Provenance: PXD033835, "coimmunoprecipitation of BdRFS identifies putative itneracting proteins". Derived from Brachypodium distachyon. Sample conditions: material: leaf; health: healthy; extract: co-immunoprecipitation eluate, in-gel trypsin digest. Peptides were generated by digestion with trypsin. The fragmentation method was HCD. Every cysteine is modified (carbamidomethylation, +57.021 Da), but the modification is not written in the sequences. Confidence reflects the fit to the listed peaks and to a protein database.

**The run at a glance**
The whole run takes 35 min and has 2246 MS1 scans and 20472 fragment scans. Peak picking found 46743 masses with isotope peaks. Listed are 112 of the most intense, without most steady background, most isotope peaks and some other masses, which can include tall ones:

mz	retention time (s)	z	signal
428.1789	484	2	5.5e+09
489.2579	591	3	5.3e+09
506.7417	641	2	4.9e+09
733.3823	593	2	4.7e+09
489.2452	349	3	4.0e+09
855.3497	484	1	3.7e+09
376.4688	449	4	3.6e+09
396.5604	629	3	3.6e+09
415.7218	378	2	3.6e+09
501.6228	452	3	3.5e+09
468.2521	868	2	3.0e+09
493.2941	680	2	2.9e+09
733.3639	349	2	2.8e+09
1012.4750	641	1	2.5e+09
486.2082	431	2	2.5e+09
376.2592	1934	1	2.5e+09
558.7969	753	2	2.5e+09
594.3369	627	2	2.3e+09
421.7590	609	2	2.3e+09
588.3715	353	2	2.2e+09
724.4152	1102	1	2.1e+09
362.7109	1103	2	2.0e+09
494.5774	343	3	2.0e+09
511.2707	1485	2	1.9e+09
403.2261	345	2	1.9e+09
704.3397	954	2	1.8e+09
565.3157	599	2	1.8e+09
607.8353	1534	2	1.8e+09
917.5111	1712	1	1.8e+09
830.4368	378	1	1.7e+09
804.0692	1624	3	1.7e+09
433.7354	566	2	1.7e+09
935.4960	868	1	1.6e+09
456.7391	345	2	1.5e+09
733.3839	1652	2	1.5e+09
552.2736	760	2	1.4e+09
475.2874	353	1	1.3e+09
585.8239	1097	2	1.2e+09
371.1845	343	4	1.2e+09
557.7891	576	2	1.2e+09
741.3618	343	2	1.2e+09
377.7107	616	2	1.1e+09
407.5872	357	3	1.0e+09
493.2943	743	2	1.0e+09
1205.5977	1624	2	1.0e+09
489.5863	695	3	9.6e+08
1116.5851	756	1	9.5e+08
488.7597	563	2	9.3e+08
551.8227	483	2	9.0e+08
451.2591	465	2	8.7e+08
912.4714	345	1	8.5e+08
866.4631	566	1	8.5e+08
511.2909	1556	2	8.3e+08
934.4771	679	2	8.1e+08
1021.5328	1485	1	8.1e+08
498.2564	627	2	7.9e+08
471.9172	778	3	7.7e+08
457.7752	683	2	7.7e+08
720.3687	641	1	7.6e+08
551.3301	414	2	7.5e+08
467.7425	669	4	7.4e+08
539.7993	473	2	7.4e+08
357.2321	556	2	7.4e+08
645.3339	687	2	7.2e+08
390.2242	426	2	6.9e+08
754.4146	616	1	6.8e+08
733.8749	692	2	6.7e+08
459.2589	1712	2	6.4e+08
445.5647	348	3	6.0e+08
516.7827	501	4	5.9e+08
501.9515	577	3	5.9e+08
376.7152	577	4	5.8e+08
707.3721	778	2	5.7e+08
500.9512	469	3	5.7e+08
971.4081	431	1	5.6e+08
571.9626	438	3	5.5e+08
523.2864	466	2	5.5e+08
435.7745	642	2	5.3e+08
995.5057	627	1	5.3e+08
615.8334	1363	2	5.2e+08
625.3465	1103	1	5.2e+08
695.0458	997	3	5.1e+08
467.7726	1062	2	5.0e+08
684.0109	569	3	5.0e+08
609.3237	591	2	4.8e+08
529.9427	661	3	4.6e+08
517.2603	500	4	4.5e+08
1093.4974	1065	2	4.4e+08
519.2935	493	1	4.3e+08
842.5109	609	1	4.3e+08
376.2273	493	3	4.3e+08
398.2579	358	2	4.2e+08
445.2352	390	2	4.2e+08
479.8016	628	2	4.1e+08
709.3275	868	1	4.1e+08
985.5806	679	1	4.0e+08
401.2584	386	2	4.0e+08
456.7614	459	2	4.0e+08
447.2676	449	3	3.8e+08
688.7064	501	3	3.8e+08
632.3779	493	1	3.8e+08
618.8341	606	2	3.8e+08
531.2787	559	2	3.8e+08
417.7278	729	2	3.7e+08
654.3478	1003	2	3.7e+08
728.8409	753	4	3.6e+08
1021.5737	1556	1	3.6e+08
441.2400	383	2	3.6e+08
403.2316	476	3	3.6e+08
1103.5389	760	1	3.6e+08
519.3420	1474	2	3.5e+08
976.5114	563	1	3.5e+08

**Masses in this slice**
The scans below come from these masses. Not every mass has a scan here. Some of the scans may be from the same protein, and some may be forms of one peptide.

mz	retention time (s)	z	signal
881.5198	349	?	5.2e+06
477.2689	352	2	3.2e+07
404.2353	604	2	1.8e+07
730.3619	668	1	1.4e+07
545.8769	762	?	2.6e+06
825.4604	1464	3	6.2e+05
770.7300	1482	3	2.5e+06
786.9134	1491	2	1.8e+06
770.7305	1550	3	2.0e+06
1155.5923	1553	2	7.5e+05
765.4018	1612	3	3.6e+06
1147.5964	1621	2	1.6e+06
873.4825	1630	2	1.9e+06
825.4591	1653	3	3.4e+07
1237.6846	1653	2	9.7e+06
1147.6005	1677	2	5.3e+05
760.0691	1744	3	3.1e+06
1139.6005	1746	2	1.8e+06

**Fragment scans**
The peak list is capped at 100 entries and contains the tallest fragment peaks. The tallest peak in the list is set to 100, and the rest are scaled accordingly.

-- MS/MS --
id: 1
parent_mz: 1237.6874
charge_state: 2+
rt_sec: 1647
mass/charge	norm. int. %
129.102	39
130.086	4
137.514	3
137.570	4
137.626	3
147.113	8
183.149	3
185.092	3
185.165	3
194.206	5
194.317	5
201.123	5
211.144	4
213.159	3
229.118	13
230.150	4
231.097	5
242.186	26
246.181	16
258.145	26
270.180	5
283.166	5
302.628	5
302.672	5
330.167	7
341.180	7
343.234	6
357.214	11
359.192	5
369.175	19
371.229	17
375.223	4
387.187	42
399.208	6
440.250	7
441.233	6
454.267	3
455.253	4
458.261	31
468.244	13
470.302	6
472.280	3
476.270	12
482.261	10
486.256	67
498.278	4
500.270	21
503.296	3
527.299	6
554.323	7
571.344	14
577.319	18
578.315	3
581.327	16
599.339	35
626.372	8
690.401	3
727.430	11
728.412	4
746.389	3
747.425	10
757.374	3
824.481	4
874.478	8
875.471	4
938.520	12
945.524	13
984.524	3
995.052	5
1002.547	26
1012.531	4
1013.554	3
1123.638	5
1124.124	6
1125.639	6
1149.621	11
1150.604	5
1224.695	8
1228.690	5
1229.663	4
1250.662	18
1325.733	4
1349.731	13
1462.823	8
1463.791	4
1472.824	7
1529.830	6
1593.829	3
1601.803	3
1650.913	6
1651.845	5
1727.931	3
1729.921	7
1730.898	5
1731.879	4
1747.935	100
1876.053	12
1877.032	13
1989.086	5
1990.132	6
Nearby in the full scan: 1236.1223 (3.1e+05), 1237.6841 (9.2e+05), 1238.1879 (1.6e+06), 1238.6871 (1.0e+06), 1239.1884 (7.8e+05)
Identified fragments:
y1-18: 129.102
y1-17: 130.086
y1: 147.113
internal VI-28: 185.165
a2: 201.123
internal VI: 213.159
b2: 229.118
internal ET: 231.097
internal IK: 242.186
y2: 246.181
internal TGV: 258.145
internal GVI: 270.180
b3: 330.167
y3-18: 357.214
a4: 359.192
b4-18: 369.175
internal TGVI: 371.229
y3: 375.223
b4: 387.187
internal PGMI: 399.208
y4-18: 458.261
b5-18: 468.244
y4: 476.270
b5: 486.256
internal PGMIV: 498.278
a6: 571.344
y5: 577.319
b6-18: 581.327
b6: 599.339
y6: 690.401
b7: 727.430
b14-17(2+): 728.412
y7: 747.425
b8: 824.481
y17(2+): 874.478
y18(2+): 938.520
y9: 945.524
y10-18: 984.524
y19(2+): 995.052
y10: 1002.547
b10: 1012.531
y22(2+): 1123.638
b11: 1125.639
y11: 1149.621
b12: 1224.695
precursor-18(2+): 1228.690
y12: 1250.662
b13: 1325.733
y13: 1349.731
y14: 1462.823
b14: 1472.824
b15: 1529.830
y15: 1593.829
b17: 1727.931
y17-18: 1729.921
y17-17: 1730.898
y17: 1747.935
y18: 1876.053
y19: 1989.086
Leading candidate: VETGVIKPGMIVTFGPTGLTTEVK, probability 0.99
Source protein: Elongation factor 1-alpha (LOC104581282, I1GMP2)

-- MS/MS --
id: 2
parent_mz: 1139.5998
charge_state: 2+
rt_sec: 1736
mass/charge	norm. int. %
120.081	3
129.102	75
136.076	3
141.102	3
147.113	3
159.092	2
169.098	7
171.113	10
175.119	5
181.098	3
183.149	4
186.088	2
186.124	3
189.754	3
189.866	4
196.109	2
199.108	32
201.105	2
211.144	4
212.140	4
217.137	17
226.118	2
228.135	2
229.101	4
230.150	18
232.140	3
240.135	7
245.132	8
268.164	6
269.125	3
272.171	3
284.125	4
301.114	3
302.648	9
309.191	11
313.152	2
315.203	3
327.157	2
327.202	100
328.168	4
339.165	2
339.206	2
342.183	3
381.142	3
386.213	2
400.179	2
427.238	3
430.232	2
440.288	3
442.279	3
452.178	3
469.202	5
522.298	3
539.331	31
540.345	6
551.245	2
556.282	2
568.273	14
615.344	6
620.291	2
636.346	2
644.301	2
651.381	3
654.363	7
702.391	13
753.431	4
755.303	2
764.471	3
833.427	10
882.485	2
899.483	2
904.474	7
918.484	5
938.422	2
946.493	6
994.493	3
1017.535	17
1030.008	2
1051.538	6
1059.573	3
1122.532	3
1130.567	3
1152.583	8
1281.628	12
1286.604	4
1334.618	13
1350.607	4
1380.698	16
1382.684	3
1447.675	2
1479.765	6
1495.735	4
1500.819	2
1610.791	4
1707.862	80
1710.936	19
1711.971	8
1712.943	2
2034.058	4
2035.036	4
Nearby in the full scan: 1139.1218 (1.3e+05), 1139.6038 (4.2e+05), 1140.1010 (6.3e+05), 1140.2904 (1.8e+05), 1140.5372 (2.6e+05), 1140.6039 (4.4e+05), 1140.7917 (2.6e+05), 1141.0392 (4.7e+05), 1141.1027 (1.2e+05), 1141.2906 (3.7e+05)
Identified fragments:
Imm-F: 120.081
Imm-Y: 136.076
y1: 175.119
a2: 217.137
y2: 232.140
b2: 245.132
internal PLG: 268.164
internal PTK-18: 309.191
internal PTK: 327.202
internal PMV: 328.168
b3: 342.183
internal PMVV: 427.238
internal IPTK: 440.288
y4: 442.279
y5-17: 522.298
y5: 539.331
internal PMVVE: 556.282
internal PTKPMV: 654.363
y6: 702.391
y7: 833.427
y8: 904.474
y16(2+): 918.484
y18(2+): 1017.535
y9: 1051.538
y10: 1152.583
y11: 1281.628
y12: 1380.698
y13: 1479.765
y14: 1610.791
y15: 1707.862
y18: 2034.058
Leading candidate: MIPTKPMVVETFAMYPPLGR, probability 0.99
Source protein: Elongation factor 1-alpha (LOC104581282, I1GMP2)

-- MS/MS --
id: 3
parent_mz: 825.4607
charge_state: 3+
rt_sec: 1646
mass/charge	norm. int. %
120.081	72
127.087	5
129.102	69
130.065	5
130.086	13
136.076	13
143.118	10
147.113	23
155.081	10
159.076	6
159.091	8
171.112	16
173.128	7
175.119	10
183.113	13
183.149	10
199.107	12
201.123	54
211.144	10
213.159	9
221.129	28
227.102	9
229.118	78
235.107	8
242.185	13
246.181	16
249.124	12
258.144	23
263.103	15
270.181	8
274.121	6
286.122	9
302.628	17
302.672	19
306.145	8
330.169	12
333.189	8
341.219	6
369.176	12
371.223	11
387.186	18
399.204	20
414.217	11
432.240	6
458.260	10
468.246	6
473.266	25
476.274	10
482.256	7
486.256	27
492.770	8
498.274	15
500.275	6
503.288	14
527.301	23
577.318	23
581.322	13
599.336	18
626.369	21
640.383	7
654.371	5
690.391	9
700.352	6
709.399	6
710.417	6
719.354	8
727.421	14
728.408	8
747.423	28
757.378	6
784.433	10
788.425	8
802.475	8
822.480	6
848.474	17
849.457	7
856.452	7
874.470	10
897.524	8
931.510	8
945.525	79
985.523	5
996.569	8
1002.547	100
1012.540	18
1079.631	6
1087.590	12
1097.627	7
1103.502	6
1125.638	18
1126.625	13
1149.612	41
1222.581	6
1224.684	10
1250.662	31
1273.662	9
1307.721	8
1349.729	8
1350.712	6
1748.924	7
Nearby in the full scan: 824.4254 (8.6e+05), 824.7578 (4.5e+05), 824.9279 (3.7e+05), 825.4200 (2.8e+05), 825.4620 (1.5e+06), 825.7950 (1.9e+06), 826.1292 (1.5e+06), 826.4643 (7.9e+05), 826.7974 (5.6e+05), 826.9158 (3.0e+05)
Same neutral mass as scan 1, at another charge and at about the same time. Shared peaks include scan 1's y5, y7, y9, y10, y11, y12, y13 and y17(2+).
Identified fragments:
Imm-F: 120.081
internal PG-28: 127.087
y1-18: 129.102
y1-17: 130.086
internal GL-28: 143.118
y1: 147.113
internal PG: 155.081
internal TG: 159.076
internal GL: 171.112
internal PT: 199.107
a2: 201.123
internal VI: 213.159
internal TF-28: 221.129
b2: 229.118
internal IK: 242.185
y2: 246.181
internal TF: 249.124
internal TGV: 258.144
internal GVI: 270.181
internal PGM: 286.122
internal TFG: 306.145
b3: 330.169
b4-18: 369.176
b4: 387.186
internal PGMI: 399.204
internal KPGM: 414.217
y4-18: 458.260
b5-18: 468.246
y9(2+): 473.266
y4: 476.274
b5: 486.256
y10-18(2+): 492.770
internal PGMIV: 498.274
y5: 577.318
b6-18: 581.322
b6: 599.336
b13-18(2+): 654.371
b7-17: 710.417
b14-17(2+): 728.408
y7: 747.423
y15-18(2+): 788.425
y8: 848.474
y17(2+): 874.470
y9: 945.525
y10-17: 985.523
y10: 1002.547
b10: 1012.540
b11: 1125.638
y11: 1149.612
y12: 1250.662
b13-18: 1307.721
y13: 1349.729
Leading candidate: VETGVIKPGMIVTFGPTGLTTEVK, probability 0.99
Source protein: Elongation factor 1-alpha (LOC104581282, I1GMP2)

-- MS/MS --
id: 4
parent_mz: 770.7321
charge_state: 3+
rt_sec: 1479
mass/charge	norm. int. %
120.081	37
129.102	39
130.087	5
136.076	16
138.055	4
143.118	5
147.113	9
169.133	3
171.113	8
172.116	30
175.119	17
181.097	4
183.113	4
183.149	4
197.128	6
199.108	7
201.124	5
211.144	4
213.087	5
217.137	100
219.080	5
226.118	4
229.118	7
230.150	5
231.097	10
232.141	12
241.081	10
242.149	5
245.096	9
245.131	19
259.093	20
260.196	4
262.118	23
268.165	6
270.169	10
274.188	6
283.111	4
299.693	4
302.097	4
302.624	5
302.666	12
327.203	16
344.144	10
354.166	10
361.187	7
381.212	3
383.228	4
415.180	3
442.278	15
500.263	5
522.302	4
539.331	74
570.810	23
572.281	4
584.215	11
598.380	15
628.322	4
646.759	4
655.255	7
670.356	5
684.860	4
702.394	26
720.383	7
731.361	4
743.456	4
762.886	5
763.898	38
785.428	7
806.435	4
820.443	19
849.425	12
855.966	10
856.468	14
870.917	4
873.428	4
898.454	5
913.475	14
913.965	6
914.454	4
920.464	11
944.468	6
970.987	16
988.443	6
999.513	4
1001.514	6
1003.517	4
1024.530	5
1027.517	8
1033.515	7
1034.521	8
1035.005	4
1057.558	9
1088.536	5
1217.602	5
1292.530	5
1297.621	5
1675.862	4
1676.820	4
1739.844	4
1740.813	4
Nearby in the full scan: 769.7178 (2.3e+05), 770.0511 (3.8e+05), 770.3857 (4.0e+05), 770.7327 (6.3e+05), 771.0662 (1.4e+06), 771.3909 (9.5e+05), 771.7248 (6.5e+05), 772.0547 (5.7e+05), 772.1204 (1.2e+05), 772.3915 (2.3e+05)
Relative to scan 2, this peptide measures about 31.99 Da heavier. Shared peaks include scan 2's b2, y1, y2, y4, y5 and y6. Shifted by that mass, divided by the ion's charge: scan 2's y15 to 1739.844, y18(2+) to 1033.515.
Identified fragments:
Imm-F: 120.081
Imm-Y: 136.076
y1: 175.119
a2: 217.137
y2: 232.141
b2: 245.131
internal PLG: 268.165
y5(2+): 270.169
internal PTK: 327.203
y4: 442.278
y5-17: 522.302
y5: 539.331
internal PTKPM(ox)V: 670.356
y6: 702.394
y7-64: 785.428
y7: 849.425
y8-64: 856.468
y8: 920.464
y18-18(2+): 1024.530
y18(2+): 1033.515
y11: 1297.621
y15: 1739.844
Leading candidate: MIPTKPM(ox)VVETFAM(ox)YPPLGR, probability 0.99
Source protein: Elongation factor 1-alpha (LOC104581282, I1GMP2)

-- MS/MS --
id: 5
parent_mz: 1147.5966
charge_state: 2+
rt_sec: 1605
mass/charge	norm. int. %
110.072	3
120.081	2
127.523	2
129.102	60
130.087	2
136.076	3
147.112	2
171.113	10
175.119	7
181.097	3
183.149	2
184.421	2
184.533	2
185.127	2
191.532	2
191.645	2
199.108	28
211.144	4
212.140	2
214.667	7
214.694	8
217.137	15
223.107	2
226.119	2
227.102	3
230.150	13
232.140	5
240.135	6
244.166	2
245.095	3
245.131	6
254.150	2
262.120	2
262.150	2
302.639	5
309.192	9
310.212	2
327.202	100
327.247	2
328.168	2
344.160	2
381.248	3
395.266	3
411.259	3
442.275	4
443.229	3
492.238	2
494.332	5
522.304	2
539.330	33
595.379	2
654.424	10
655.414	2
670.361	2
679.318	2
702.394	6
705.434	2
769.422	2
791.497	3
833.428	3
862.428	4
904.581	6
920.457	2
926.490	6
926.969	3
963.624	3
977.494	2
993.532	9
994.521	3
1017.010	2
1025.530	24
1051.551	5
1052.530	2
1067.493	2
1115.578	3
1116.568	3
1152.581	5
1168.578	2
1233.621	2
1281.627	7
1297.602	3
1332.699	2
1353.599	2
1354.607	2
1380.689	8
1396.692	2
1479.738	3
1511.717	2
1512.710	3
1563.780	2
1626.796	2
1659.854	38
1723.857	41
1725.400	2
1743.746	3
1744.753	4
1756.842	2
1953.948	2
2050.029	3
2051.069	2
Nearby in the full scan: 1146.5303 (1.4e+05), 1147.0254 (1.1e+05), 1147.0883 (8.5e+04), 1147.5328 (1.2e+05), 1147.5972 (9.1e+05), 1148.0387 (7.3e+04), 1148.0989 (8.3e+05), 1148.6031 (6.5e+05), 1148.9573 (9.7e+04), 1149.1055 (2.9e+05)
Against scan 4, the neutral mass is about 16.00 Da lighter. Recurring here: scan 4's b2, y1, y2, y4, y5 and y6. Moved by the same mass, divided by the ion's charge: scan 4's y7 to 833.428, y11 to 1281.627, y15 to 1723.857, y18(2+) to 1025.530.
Identified fragments:
Imm-F: 120.081
Imm-Y: 136.076
y1: 175.119
a2: 217.137
y2: 232.140
b2: 245.131
internal PTK-18: 309.192
internal PTK: 327.202
y4: 442.275
b4: 443.229
y5-17: 522.304
y5: 539.330
internal PTKPM(ox)V: 670.361
y6: 702.394
y7: 833.428
y15(2+): 862.428
y16(2+): 926.490
b16(2+): 926.969
y18-64(2+): 993.532
y18-17(2+): 1017.010
y18(2+): 1025.530
y9: 1051.551
y10: 1152.581
y11: 1281.627
y12: 1380.689
y13: 1479.738
y14: 1626.796
y15-64: 1659.854
y15: 1723.857
y18: 2050.029
Leading candidate: MIPTKPM(ox)VVETFAMYPPLGR, probability 0.99
Source protein: Elongation factor 1-alpha (LOC104581282, I1GMP2)

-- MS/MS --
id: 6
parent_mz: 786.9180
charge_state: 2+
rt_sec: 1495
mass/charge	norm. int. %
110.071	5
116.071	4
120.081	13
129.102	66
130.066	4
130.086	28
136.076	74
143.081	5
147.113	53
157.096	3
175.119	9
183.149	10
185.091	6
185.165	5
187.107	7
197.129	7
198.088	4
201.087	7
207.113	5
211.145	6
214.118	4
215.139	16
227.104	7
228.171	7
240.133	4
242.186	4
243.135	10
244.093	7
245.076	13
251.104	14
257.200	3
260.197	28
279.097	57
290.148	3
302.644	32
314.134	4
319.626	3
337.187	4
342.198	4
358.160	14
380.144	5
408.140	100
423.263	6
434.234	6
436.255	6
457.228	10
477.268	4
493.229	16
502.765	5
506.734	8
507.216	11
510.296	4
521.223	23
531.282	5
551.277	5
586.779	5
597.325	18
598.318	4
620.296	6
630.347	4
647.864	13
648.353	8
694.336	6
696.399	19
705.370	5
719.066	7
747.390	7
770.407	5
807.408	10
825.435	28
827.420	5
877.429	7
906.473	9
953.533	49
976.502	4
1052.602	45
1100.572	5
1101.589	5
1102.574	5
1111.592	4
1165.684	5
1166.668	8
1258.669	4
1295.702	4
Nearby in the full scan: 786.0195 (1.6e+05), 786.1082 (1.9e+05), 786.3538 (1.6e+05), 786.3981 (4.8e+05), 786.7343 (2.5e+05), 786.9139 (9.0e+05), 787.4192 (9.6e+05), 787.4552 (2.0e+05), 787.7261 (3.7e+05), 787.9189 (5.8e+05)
Identified fragments:
y1-18: 129.102
y1-17: 130.086
Imm-Y: 136.076
y1: 147.113
internal VS: 187.107
internal EI-28: 215.139
internal VK: 228.171
y2-18: 242.186
internal EI: 243.135
internal DE: 245.076
a2: 251.104
y2: 260.197
b2: 279.097
internal DEI: 358.160
a3: 380.144
b3: 408.140
y3: 423.263
internal DEIV: 457.228
y8(2+): 477.268
a4: 493.229
y4: 510.296
b4: 521.223
y5: 597.325
b5: 620.296
y11(2+): 647.864
y6: 696.399
y12(2+): 705.370
y7: 825.435
b7: 877.429
y8: 953.533
b8: 976.502
y9: 1052.602
y10: 1165.684
Leading candidate: YDEIVKEVSSYLK, probability 0.99
Source protein: Elongation factor 1-alpha (LOC104581282, I1GMP2)

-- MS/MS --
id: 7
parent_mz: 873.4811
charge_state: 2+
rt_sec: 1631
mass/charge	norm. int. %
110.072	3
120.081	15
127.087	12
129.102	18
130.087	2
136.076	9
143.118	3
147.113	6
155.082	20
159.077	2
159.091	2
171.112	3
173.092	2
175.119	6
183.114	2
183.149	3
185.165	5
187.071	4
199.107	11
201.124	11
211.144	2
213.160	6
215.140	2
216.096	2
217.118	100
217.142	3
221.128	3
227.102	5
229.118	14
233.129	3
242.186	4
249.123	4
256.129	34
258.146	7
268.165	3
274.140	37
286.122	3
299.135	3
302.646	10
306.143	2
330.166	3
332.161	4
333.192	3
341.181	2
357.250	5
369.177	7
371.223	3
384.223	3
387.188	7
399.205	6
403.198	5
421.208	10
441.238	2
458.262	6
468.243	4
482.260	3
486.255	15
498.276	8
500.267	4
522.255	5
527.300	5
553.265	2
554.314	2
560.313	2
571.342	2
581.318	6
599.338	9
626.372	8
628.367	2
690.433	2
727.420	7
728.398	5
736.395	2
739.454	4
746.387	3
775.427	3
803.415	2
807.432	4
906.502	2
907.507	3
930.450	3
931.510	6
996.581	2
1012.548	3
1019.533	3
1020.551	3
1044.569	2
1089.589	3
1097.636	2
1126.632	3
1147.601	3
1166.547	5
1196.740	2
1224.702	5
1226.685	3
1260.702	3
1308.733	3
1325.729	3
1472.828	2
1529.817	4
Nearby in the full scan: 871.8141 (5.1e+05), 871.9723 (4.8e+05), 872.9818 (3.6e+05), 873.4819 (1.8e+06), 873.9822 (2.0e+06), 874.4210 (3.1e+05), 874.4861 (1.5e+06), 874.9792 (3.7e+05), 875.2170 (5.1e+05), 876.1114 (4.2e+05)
Against scan 1, this peptide measures about 728.41 Da lighter. The peaks in common include that scan's b2, b3, b4, b5, b6, b10, b12 and b14. Shifted by that mass: scan 1's y9 to 217.118 (y2 here), y10 to 274.140 (y3 here), y11 to 421.208 (y4 here), y12 to 522.255 (y5 here), y17 to 1019.533 (y10 here).
Identified fragments:
Imm-F: 120.081
internal PG-28: 127.087
internal PG: 155.082
internal TG: 159.077
internal VI-28: 185.165
y2-18: 199.107
a2: 201.124
internal VI: 213.160
y2: 217.118
internal TF-28: 221.128
b2: 229.118
internal IK: 242.186
internal TF: 249.123
y3-18: 256.129
internal TGV: 258.146
y3: 274.140
internal PGM: 286.122
internal TFG: 306.143
b3: 330.166
b4-18: 369.177
b4: 387.188
internal PGMI: 399.205
y4-18: 403.198
y4: 421.208
a5: 458.262
b5-18: 468.243
b5: 486.255
internal PGMIV: 498.276
y5: 522.255
b11-18(2+): 554.314
a6: 571.342
b6: 599.338
b14-17(2+): 728.398
b10: 1012.548
y10: 1019.533
b12: 1224.702
y12: 1260.702
b13-17: 1308.733
b14: 1472.828
Leading candidate: VETGVIKPGMIVTFGPT, probability 0.99
Source protein: Elongation factor 1-alpha (LOC104581282, I1GMP2)

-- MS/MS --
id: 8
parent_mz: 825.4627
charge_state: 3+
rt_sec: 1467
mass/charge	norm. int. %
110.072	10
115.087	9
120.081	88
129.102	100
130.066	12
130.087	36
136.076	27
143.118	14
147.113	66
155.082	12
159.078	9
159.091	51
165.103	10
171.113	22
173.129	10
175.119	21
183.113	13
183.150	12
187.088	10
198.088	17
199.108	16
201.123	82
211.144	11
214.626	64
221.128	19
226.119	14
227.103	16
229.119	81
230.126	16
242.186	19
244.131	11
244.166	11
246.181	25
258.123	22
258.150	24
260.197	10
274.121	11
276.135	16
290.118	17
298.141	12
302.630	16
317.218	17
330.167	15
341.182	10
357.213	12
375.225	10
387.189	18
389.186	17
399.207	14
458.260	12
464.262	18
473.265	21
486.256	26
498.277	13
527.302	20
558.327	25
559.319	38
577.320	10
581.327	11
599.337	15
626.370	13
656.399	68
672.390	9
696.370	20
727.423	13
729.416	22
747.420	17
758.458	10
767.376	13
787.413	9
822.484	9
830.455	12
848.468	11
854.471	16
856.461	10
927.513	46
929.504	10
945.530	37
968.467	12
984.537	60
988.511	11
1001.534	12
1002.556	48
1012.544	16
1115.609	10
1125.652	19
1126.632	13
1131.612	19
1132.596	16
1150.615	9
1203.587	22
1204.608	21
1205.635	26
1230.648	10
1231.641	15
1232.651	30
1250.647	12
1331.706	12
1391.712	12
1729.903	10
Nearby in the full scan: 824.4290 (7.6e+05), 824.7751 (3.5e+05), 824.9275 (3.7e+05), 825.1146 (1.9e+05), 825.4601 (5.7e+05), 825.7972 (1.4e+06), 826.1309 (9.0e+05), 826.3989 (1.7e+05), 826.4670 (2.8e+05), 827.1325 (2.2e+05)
Same precursor as scan 3, but 3 min earlier. Shared peaks include scan 3's y2, y5, y7, y8, y9, y9(2+), y10 and y12.
Identified fragments:
Imm-F: 120.081
y1-18: 129.102
y1-17: 130.087
internal GL-28: 143.118
y1: 147.113
internal PG: 155.082
internal TG: 159.078
internal GL: 171.113
internal PT: 199.108
a2: 201.123
b2: 229.119
y4-17(2+): 230.126
internal IK: 242.186
y2: 246.181
b3: 330.167
y3-18: 357.213
y3: 375.225
b4: 387.189
internal PGMI: 399.207
y4-18: 458.260
y9-18(2+): 464.262
y9(2+): 473.265
b5: 486.256
internal PGMIV: 498.277
y5-18: 559.319
y5: 577.320
b6-18: 581.327
b6: 599.337
y6-18: 672.390
b7: 727.423
y7-18: 729.416
y7: 747.420
y8-18: 830.455
y8: 848.468
y9-18: 927.513
y18-18(2+): 929.504
y9: 945.530
y10-18: 984.537
y10: 1002.556
b10: 1012.544
b11: 1125.652
y11-18: 1131.612
y11-17: 1132.596
y12-18: 1232.651
y12: 1250.647
y13-18: 1331.706
y17-18: 1729.903
Leading candidate: VETGVIKPGMIVTFGPTGLTTEVK, probability 0.99
Source protein: Elongation factor 1-alpha (LOC104581282, I1GMP2)

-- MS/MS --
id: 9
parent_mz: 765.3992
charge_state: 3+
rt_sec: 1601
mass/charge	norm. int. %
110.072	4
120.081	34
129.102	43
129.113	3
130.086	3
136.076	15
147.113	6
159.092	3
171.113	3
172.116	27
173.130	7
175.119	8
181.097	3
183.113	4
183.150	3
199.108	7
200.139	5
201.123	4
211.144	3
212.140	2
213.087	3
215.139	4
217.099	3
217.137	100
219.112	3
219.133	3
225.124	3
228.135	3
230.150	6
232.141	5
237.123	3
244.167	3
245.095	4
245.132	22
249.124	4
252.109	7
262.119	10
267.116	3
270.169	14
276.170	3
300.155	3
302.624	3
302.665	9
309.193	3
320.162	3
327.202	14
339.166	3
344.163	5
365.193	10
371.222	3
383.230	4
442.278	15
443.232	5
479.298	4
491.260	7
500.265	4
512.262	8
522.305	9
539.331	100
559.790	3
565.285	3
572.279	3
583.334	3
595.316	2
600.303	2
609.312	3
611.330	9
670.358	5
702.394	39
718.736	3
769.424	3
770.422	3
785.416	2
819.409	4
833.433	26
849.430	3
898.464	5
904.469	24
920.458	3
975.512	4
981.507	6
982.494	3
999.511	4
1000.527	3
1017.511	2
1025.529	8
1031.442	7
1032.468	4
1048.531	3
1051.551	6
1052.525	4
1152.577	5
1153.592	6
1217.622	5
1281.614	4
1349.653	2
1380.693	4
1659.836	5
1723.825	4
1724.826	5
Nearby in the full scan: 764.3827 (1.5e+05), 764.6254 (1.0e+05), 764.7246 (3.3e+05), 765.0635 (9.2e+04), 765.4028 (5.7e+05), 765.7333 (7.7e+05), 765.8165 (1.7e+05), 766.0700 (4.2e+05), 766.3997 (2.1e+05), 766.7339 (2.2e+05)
Same neutral mass as scan 5, in a different charge state and at about the same time. Shared peaks include that scan's y1, y2, y4, y5, y6, y7, y12 and y18(2+).
Identified fragments:
Imm-F: 120.081
Imm-R: 129.113
Imm-Y: 136.076
internal LG: 171.113
y1: 175.119
internal PT-18: 181.097
internal IP-28: 183.150
internal PT: 199.108
internal IP: 211.144
internal TK-18: 212.140
internal PM(ox)-28: 217.099
a2: 217.137
internal FA: 219.112
internal TK: 230.150
y2: 232.141
internal PM(ox): 245.095
b2: 245.132
internal TF: 249.124
y5(2+): 270.169
internal PTK-18: 309.193
internal TFA: 320.162
internal PTK: 327.202
internal PM(ox)V: 344.163
y4: 442.278
b4: 443.232
y5-17: 522.305
y5: 539.331
internal PM(ox)VVE: 572.279
internal PTKPM(ox)V: 670.358
y6: 702.394
y7: 833.433
y8: 904.469
y18(2+): 1025.529
y12: 1380.693
Leading candidate: MIPTKPM(ox)VVETFAMYPPLGR, probability 0.99
Source protein: Elongation factor 1-alpha (LOC104581282, I1GMP2)

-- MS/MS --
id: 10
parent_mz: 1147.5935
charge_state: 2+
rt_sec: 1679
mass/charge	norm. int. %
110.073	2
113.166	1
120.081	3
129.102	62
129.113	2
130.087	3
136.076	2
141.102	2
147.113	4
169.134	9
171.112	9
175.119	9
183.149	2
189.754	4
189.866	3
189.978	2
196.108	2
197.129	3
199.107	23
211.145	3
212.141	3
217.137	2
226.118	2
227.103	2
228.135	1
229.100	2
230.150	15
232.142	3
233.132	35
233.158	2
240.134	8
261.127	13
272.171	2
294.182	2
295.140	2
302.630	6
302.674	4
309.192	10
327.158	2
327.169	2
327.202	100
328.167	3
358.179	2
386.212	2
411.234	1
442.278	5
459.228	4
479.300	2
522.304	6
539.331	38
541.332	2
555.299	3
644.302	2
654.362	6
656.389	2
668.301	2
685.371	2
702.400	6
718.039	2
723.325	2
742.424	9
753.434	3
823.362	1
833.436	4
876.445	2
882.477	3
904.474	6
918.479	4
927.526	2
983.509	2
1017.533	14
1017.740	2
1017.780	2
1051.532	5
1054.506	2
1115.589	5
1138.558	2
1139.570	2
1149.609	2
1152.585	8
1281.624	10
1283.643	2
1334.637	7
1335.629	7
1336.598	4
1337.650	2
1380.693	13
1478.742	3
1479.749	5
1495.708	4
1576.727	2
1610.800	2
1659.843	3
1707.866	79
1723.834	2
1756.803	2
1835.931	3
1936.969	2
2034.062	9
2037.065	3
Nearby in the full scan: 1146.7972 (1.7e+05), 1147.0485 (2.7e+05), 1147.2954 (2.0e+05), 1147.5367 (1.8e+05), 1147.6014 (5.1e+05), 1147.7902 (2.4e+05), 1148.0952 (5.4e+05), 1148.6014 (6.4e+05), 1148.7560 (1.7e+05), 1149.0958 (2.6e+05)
Same neutral mass as scan 9, at another charge. A modification may sit on another residue here, which would move the fragments between the two sites. Shared peaks include scan 9's y1, y2, y4, y5, y6, y7, y8 and y12.
Identified fragments:
Imm-F: 120.081
Imm-R: 129.113
Imm-Y: 136.076
internal LG: 171.112
y1: 175.119
internal IP-28: 183.149
b2-64: 197.129
internal PT: 199.107
internal IP: 211.145
internal TK-18: 212.141
internal PM: 229.100
internal TK: 230.150
y2: 232.142
a2: 233.132
b2: 261.127
b3-64: 294.182
internal PTK-18: 309.192
internal PTK: 327.202
internal PMV: 328.167
b3: 358.179
y4: 442.278
b4: 459.228
y5-17: 522.304
y5: 539.331
internal PTKPM: 555.299
internal PTKPMV: 654.362
y6-17: 685.371
y6: 702.400
y7: 833.436
y8: 904.474
y16(2+): 918.479
y18(2+): 1017.533
y9: 1051.532
precursor-64(2+): 1115.589
y10: 1152.585
y11: 1281.624
y12: 1380.693
y13: 1479.749
y14: 1610.800
y15: 1707.866
y16: 1835.931
y17: 1936.969
y18: 2034.062
Leading candidate: M(ox)IPTKPMVVETFAMYPPLGR, probability 0.99
Source protein: Elongation factor 1-alpha (LOC104581282, I1GMP2)

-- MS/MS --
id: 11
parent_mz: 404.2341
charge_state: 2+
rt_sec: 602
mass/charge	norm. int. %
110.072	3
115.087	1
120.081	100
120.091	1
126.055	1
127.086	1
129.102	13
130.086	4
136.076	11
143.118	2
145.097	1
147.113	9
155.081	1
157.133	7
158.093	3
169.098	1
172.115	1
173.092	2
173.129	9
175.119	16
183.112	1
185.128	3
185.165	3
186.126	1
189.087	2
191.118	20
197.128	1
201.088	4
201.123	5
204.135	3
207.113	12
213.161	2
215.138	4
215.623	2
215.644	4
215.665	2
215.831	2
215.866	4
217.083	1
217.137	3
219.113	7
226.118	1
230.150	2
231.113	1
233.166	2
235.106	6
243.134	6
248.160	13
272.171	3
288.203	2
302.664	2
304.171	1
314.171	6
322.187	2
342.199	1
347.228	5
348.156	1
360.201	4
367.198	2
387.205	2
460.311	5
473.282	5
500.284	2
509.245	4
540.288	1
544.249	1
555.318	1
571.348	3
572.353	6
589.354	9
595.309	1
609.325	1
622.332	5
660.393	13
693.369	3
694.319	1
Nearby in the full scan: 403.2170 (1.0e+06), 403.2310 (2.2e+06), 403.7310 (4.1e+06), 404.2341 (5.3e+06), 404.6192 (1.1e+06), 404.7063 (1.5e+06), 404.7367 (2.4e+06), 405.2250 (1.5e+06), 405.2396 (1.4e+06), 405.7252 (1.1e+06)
Identified fragments:
Imm-F: 120.081
y1-18: 129.102
y1-17: 130.086
y1: 147.113
internal AE-28: 173.092
internal VT-28: 173.129
internal VT-18: 183.112
internal LV-28: 185.165
a2: 191.118
internal AE: 201.088
internal VT: 201.123
internal LV: 213.161
internal EL-28: 215.138
b2: 219.113
y2-18: 230.150
internal EL: 243.134
y2: 248.160
internal AEL: 314.171
y6-17(2+): 322.187
internal ELV: 342.199
y3: 347.228
b3: 348.156
y4: 460.311
y5-18: 571.348
y5: 589.354
y6: 660.393
Leading candidate: FAELVTK, probability 0.99
Source protein: Elongation factor 1-alpha (LOC104581282, I1GMP2)

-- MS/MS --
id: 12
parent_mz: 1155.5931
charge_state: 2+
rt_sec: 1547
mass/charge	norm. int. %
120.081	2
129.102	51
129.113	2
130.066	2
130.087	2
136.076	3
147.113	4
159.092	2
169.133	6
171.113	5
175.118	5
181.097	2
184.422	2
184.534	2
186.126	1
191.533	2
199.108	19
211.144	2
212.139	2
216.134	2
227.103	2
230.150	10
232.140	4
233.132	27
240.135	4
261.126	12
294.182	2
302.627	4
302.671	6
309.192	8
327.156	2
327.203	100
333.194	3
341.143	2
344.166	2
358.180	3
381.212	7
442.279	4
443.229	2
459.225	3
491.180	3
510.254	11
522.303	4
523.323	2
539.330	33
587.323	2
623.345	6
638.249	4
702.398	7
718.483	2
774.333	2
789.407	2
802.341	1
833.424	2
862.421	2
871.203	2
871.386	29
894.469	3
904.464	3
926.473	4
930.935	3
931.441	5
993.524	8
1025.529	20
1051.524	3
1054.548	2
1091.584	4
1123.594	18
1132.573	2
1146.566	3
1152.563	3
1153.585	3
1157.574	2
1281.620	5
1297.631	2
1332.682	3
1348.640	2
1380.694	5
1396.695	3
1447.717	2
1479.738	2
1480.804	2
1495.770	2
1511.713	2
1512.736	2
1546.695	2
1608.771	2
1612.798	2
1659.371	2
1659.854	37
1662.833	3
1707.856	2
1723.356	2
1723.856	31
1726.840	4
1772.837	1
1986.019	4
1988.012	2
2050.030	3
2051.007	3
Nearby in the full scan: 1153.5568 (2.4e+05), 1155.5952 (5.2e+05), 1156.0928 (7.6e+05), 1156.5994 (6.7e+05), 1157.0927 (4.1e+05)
Same neutral mass as scan 4, in a different charge state. A modification may sit on another residue here, which would move the fragments between the two sites. Recurring here: scan 4's y1, y2, y4, y5 and y6.
Identified fragments:
Imm-F: 120.081
Imm-R: 129.113
Imm-Y: 136.076
y1: 175.118
y2: 232.140
a2: 233.132
b2: 261.126
b3-64: 294.182
internal PTK-18: 309.192
internal PTK: 327.203
internal PM(ox)V: 344.166
b3: 358.180
y4: 442.279
internal PM(ox)VV: 443.229
b4: 459.225
y5-17: 522.303
b5-64: 523.323
y5: 539.330
b5: 587.323
y6: 702.398
y7: 833.424
y15(2+): 862.421
y8: 904.464
y16(2+): 926.473
y18-64(2+): 993.524
y18(2+): 1025.529
y9: 1051.524
precursor-18(2+): 1146.566
y11: 1281.620
y12: 1380.694
y13: 1479.738
b14: 1608.771
y15-64: 1659.854
y15: 1723.856
y18: 2050.030
Leading candidate: M(ox)IPTKPM(ox)VVETFAMYPPLGR, probability 0.99
Source protein: Elongation factor 1-alpha (LOC104581282, I1GMP2)

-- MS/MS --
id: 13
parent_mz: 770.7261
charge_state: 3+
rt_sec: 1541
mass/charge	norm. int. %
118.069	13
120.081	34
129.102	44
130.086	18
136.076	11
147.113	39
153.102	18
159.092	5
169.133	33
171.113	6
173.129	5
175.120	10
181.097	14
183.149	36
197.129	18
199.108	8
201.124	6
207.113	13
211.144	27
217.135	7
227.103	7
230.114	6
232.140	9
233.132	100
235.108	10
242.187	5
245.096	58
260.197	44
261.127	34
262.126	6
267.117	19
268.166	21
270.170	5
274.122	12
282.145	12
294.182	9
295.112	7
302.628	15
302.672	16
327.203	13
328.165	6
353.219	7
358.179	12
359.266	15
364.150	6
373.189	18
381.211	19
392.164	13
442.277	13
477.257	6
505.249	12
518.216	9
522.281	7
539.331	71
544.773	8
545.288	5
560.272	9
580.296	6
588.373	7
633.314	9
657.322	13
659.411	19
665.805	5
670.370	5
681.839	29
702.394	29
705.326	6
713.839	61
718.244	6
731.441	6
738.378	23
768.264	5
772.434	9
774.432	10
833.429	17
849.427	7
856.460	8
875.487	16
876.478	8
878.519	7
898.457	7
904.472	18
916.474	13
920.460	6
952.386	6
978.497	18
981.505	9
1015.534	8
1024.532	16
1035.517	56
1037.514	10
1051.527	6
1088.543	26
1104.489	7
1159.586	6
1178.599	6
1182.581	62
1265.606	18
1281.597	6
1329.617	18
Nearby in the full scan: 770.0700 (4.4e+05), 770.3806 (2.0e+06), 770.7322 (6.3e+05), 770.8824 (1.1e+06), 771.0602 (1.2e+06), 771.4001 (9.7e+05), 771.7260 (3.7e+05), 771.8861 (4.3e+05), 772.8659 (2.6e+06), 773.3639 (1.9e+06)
Same neutral mass as scan 12, at another charge and at about the same time. Shared peaks include that scan's b3, y1, y2, y4, y5, y6, y7 and y8.
Identified fragments:
Imm-F: 120.081
Imm-Y: 136.076
y1: 175.120
b2-64: 197.129
y2: 232.140
a2: 233.132
b2: 261.127
internal PLG: 268.166
y5(2+): 270.170
b3-64: 294.182
internal PTK: 327.203
b3: 358.179
internal KPM(ox): 373.189
internal MYP: 392.164
y4: 442.277
y5: 539.331
y6: 702.394
y7: 833.429
y8: 904.472
Leading candidate: M(ox)IPTKPM(ox)VVETFAMYPPLGR, probability 0.98
Source protein: Elongation factor 1-alpha (LOC104581282, I1GMP2)

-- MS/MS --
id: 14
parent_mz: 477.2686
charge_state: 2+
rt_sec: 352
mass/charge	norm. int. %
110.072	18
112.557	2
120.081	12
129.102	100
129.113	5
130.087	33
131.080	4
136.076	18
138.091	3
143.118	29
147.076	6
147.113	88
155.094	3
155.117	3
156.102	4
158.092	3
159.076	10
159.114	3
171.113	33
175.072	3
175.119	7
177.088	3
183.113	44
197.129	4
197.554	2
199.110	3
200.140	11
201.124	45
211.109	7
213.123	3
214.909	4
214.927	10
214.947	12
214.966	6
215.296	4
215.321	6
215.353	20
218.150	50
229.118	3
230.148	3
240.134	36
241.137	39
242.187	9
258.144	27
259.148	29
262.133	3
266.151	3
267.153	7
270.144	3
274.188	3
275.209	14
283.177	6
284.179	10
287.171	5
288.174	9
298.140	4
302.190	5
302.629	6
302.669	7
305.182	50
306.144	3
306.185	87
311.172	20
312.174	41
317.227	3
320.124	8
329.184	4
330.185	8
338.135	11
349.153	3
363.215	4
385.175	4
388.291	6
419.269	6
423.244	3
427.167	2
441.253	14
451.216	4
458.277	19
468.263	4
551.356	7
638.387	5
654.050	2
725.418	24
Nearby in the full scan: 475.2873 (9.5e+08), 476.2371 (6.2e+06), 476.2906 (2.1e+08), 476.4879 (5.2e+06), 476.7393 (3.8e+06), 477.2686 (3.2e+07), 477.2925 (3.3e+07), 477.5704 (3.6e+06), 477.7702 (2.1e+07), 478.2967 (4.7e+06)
Identified fragments:
y1-18: 129.102
y1-17: 130.087
Imm-Y: 136.076
y1: 147.113
a2: 201.124
b2-18: 211.109
b2: 229.118
y2: 275.209
b3-18: 298.140
internal SSY-18: 320.124
internal SSY: 338.135
y6(2+): 363.215
b4-18: 385.175
y3: 388.291
internal SSYL: 451.216
precursor-18(2+): 468.263
y4: 551.356
y5: 638.387
y6: 725.418
Leading candidate: EVSSYLKK, probability 0.95
Source protein: Elongation factor 1-alpha (LOC104581282, I1GMP2)

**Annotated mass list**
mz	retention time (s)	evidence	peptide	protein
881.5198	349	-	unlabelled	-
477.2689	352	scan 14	EVSSYLKK	Elongation factor 1-alpha (I1GMP2)
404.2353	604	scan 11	FAELVTK	Elongation factor 1-alpha (I1GMP2)
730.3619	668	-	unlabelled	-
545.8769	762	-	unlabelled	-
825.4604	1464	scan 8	VETGVIKPGMIVTFGPTGLTTEVK	Elongation factor 1-alpha (I1GMP2)
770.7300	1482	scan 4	MIPTKPM(ox)VVETFAM(ox)YPPLGR	Elongation factor 1-alpha (I1GMP2)
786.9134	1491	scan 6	YDEIVKEVSSYLK	Elongation factor 1-alpha (I1GMP2)
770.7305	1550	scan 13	M(ox)IPTKPM(ox)VVETFAMYPPLGR	Elongation factor 1-alpha (I1GMP2)
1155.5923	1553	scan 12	M(ox)IPTKPM(ox)VVETFAMYPPLGR	Elongation factor 1-alpha (I1GMP2)
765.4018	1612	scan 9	MIPTKPM(ox)VVETFAMYPPLGR	Elongation factor 1-alpha (I1GMP2)
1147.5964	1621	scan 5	MIPTKPM(ox)VVETFAMYPPLGR	Elongation factor 1-alpha (I1GMP2)
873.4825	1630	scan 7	VETGVIKPGMIVTFGPT	Elongation factor 1-alpha (I1GMP2)
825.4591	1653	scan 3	VETGVIKPGMIVTFGPTGLTTEVK	Elongation factor 1-alpha (I1GMP2)
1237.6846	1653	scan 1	VETGVIKPGMIVTFGPTGLTTEVK	Elongation factor 1-alpha (I1GMP2)
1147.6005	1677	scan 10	M(ox)IPTKPMVVETFAMYPPLGR	Elongation factor 1-alpha (I1GMP2)
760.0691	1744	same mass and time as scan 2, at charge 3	MIPTKPMVVETFAMYPPLGR	Elongation factor 1-alpha (I1GMP2)
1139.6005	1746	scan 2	MIPTKPMVVETFAMYPPLGR	Elongation factor 1-alpha (I1GMP2)

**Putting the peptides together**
- Scans 1, 2, 3, 4, 5, 6, 7, 8, 9, 10, 11, 12, 13 and 14: 6 peptides of Elongation factor 1-alpha (LOC104581282, I1GMP2). These scans cover residues 167-180, 255-278, 360-366 and 392-411 of its 447 residues.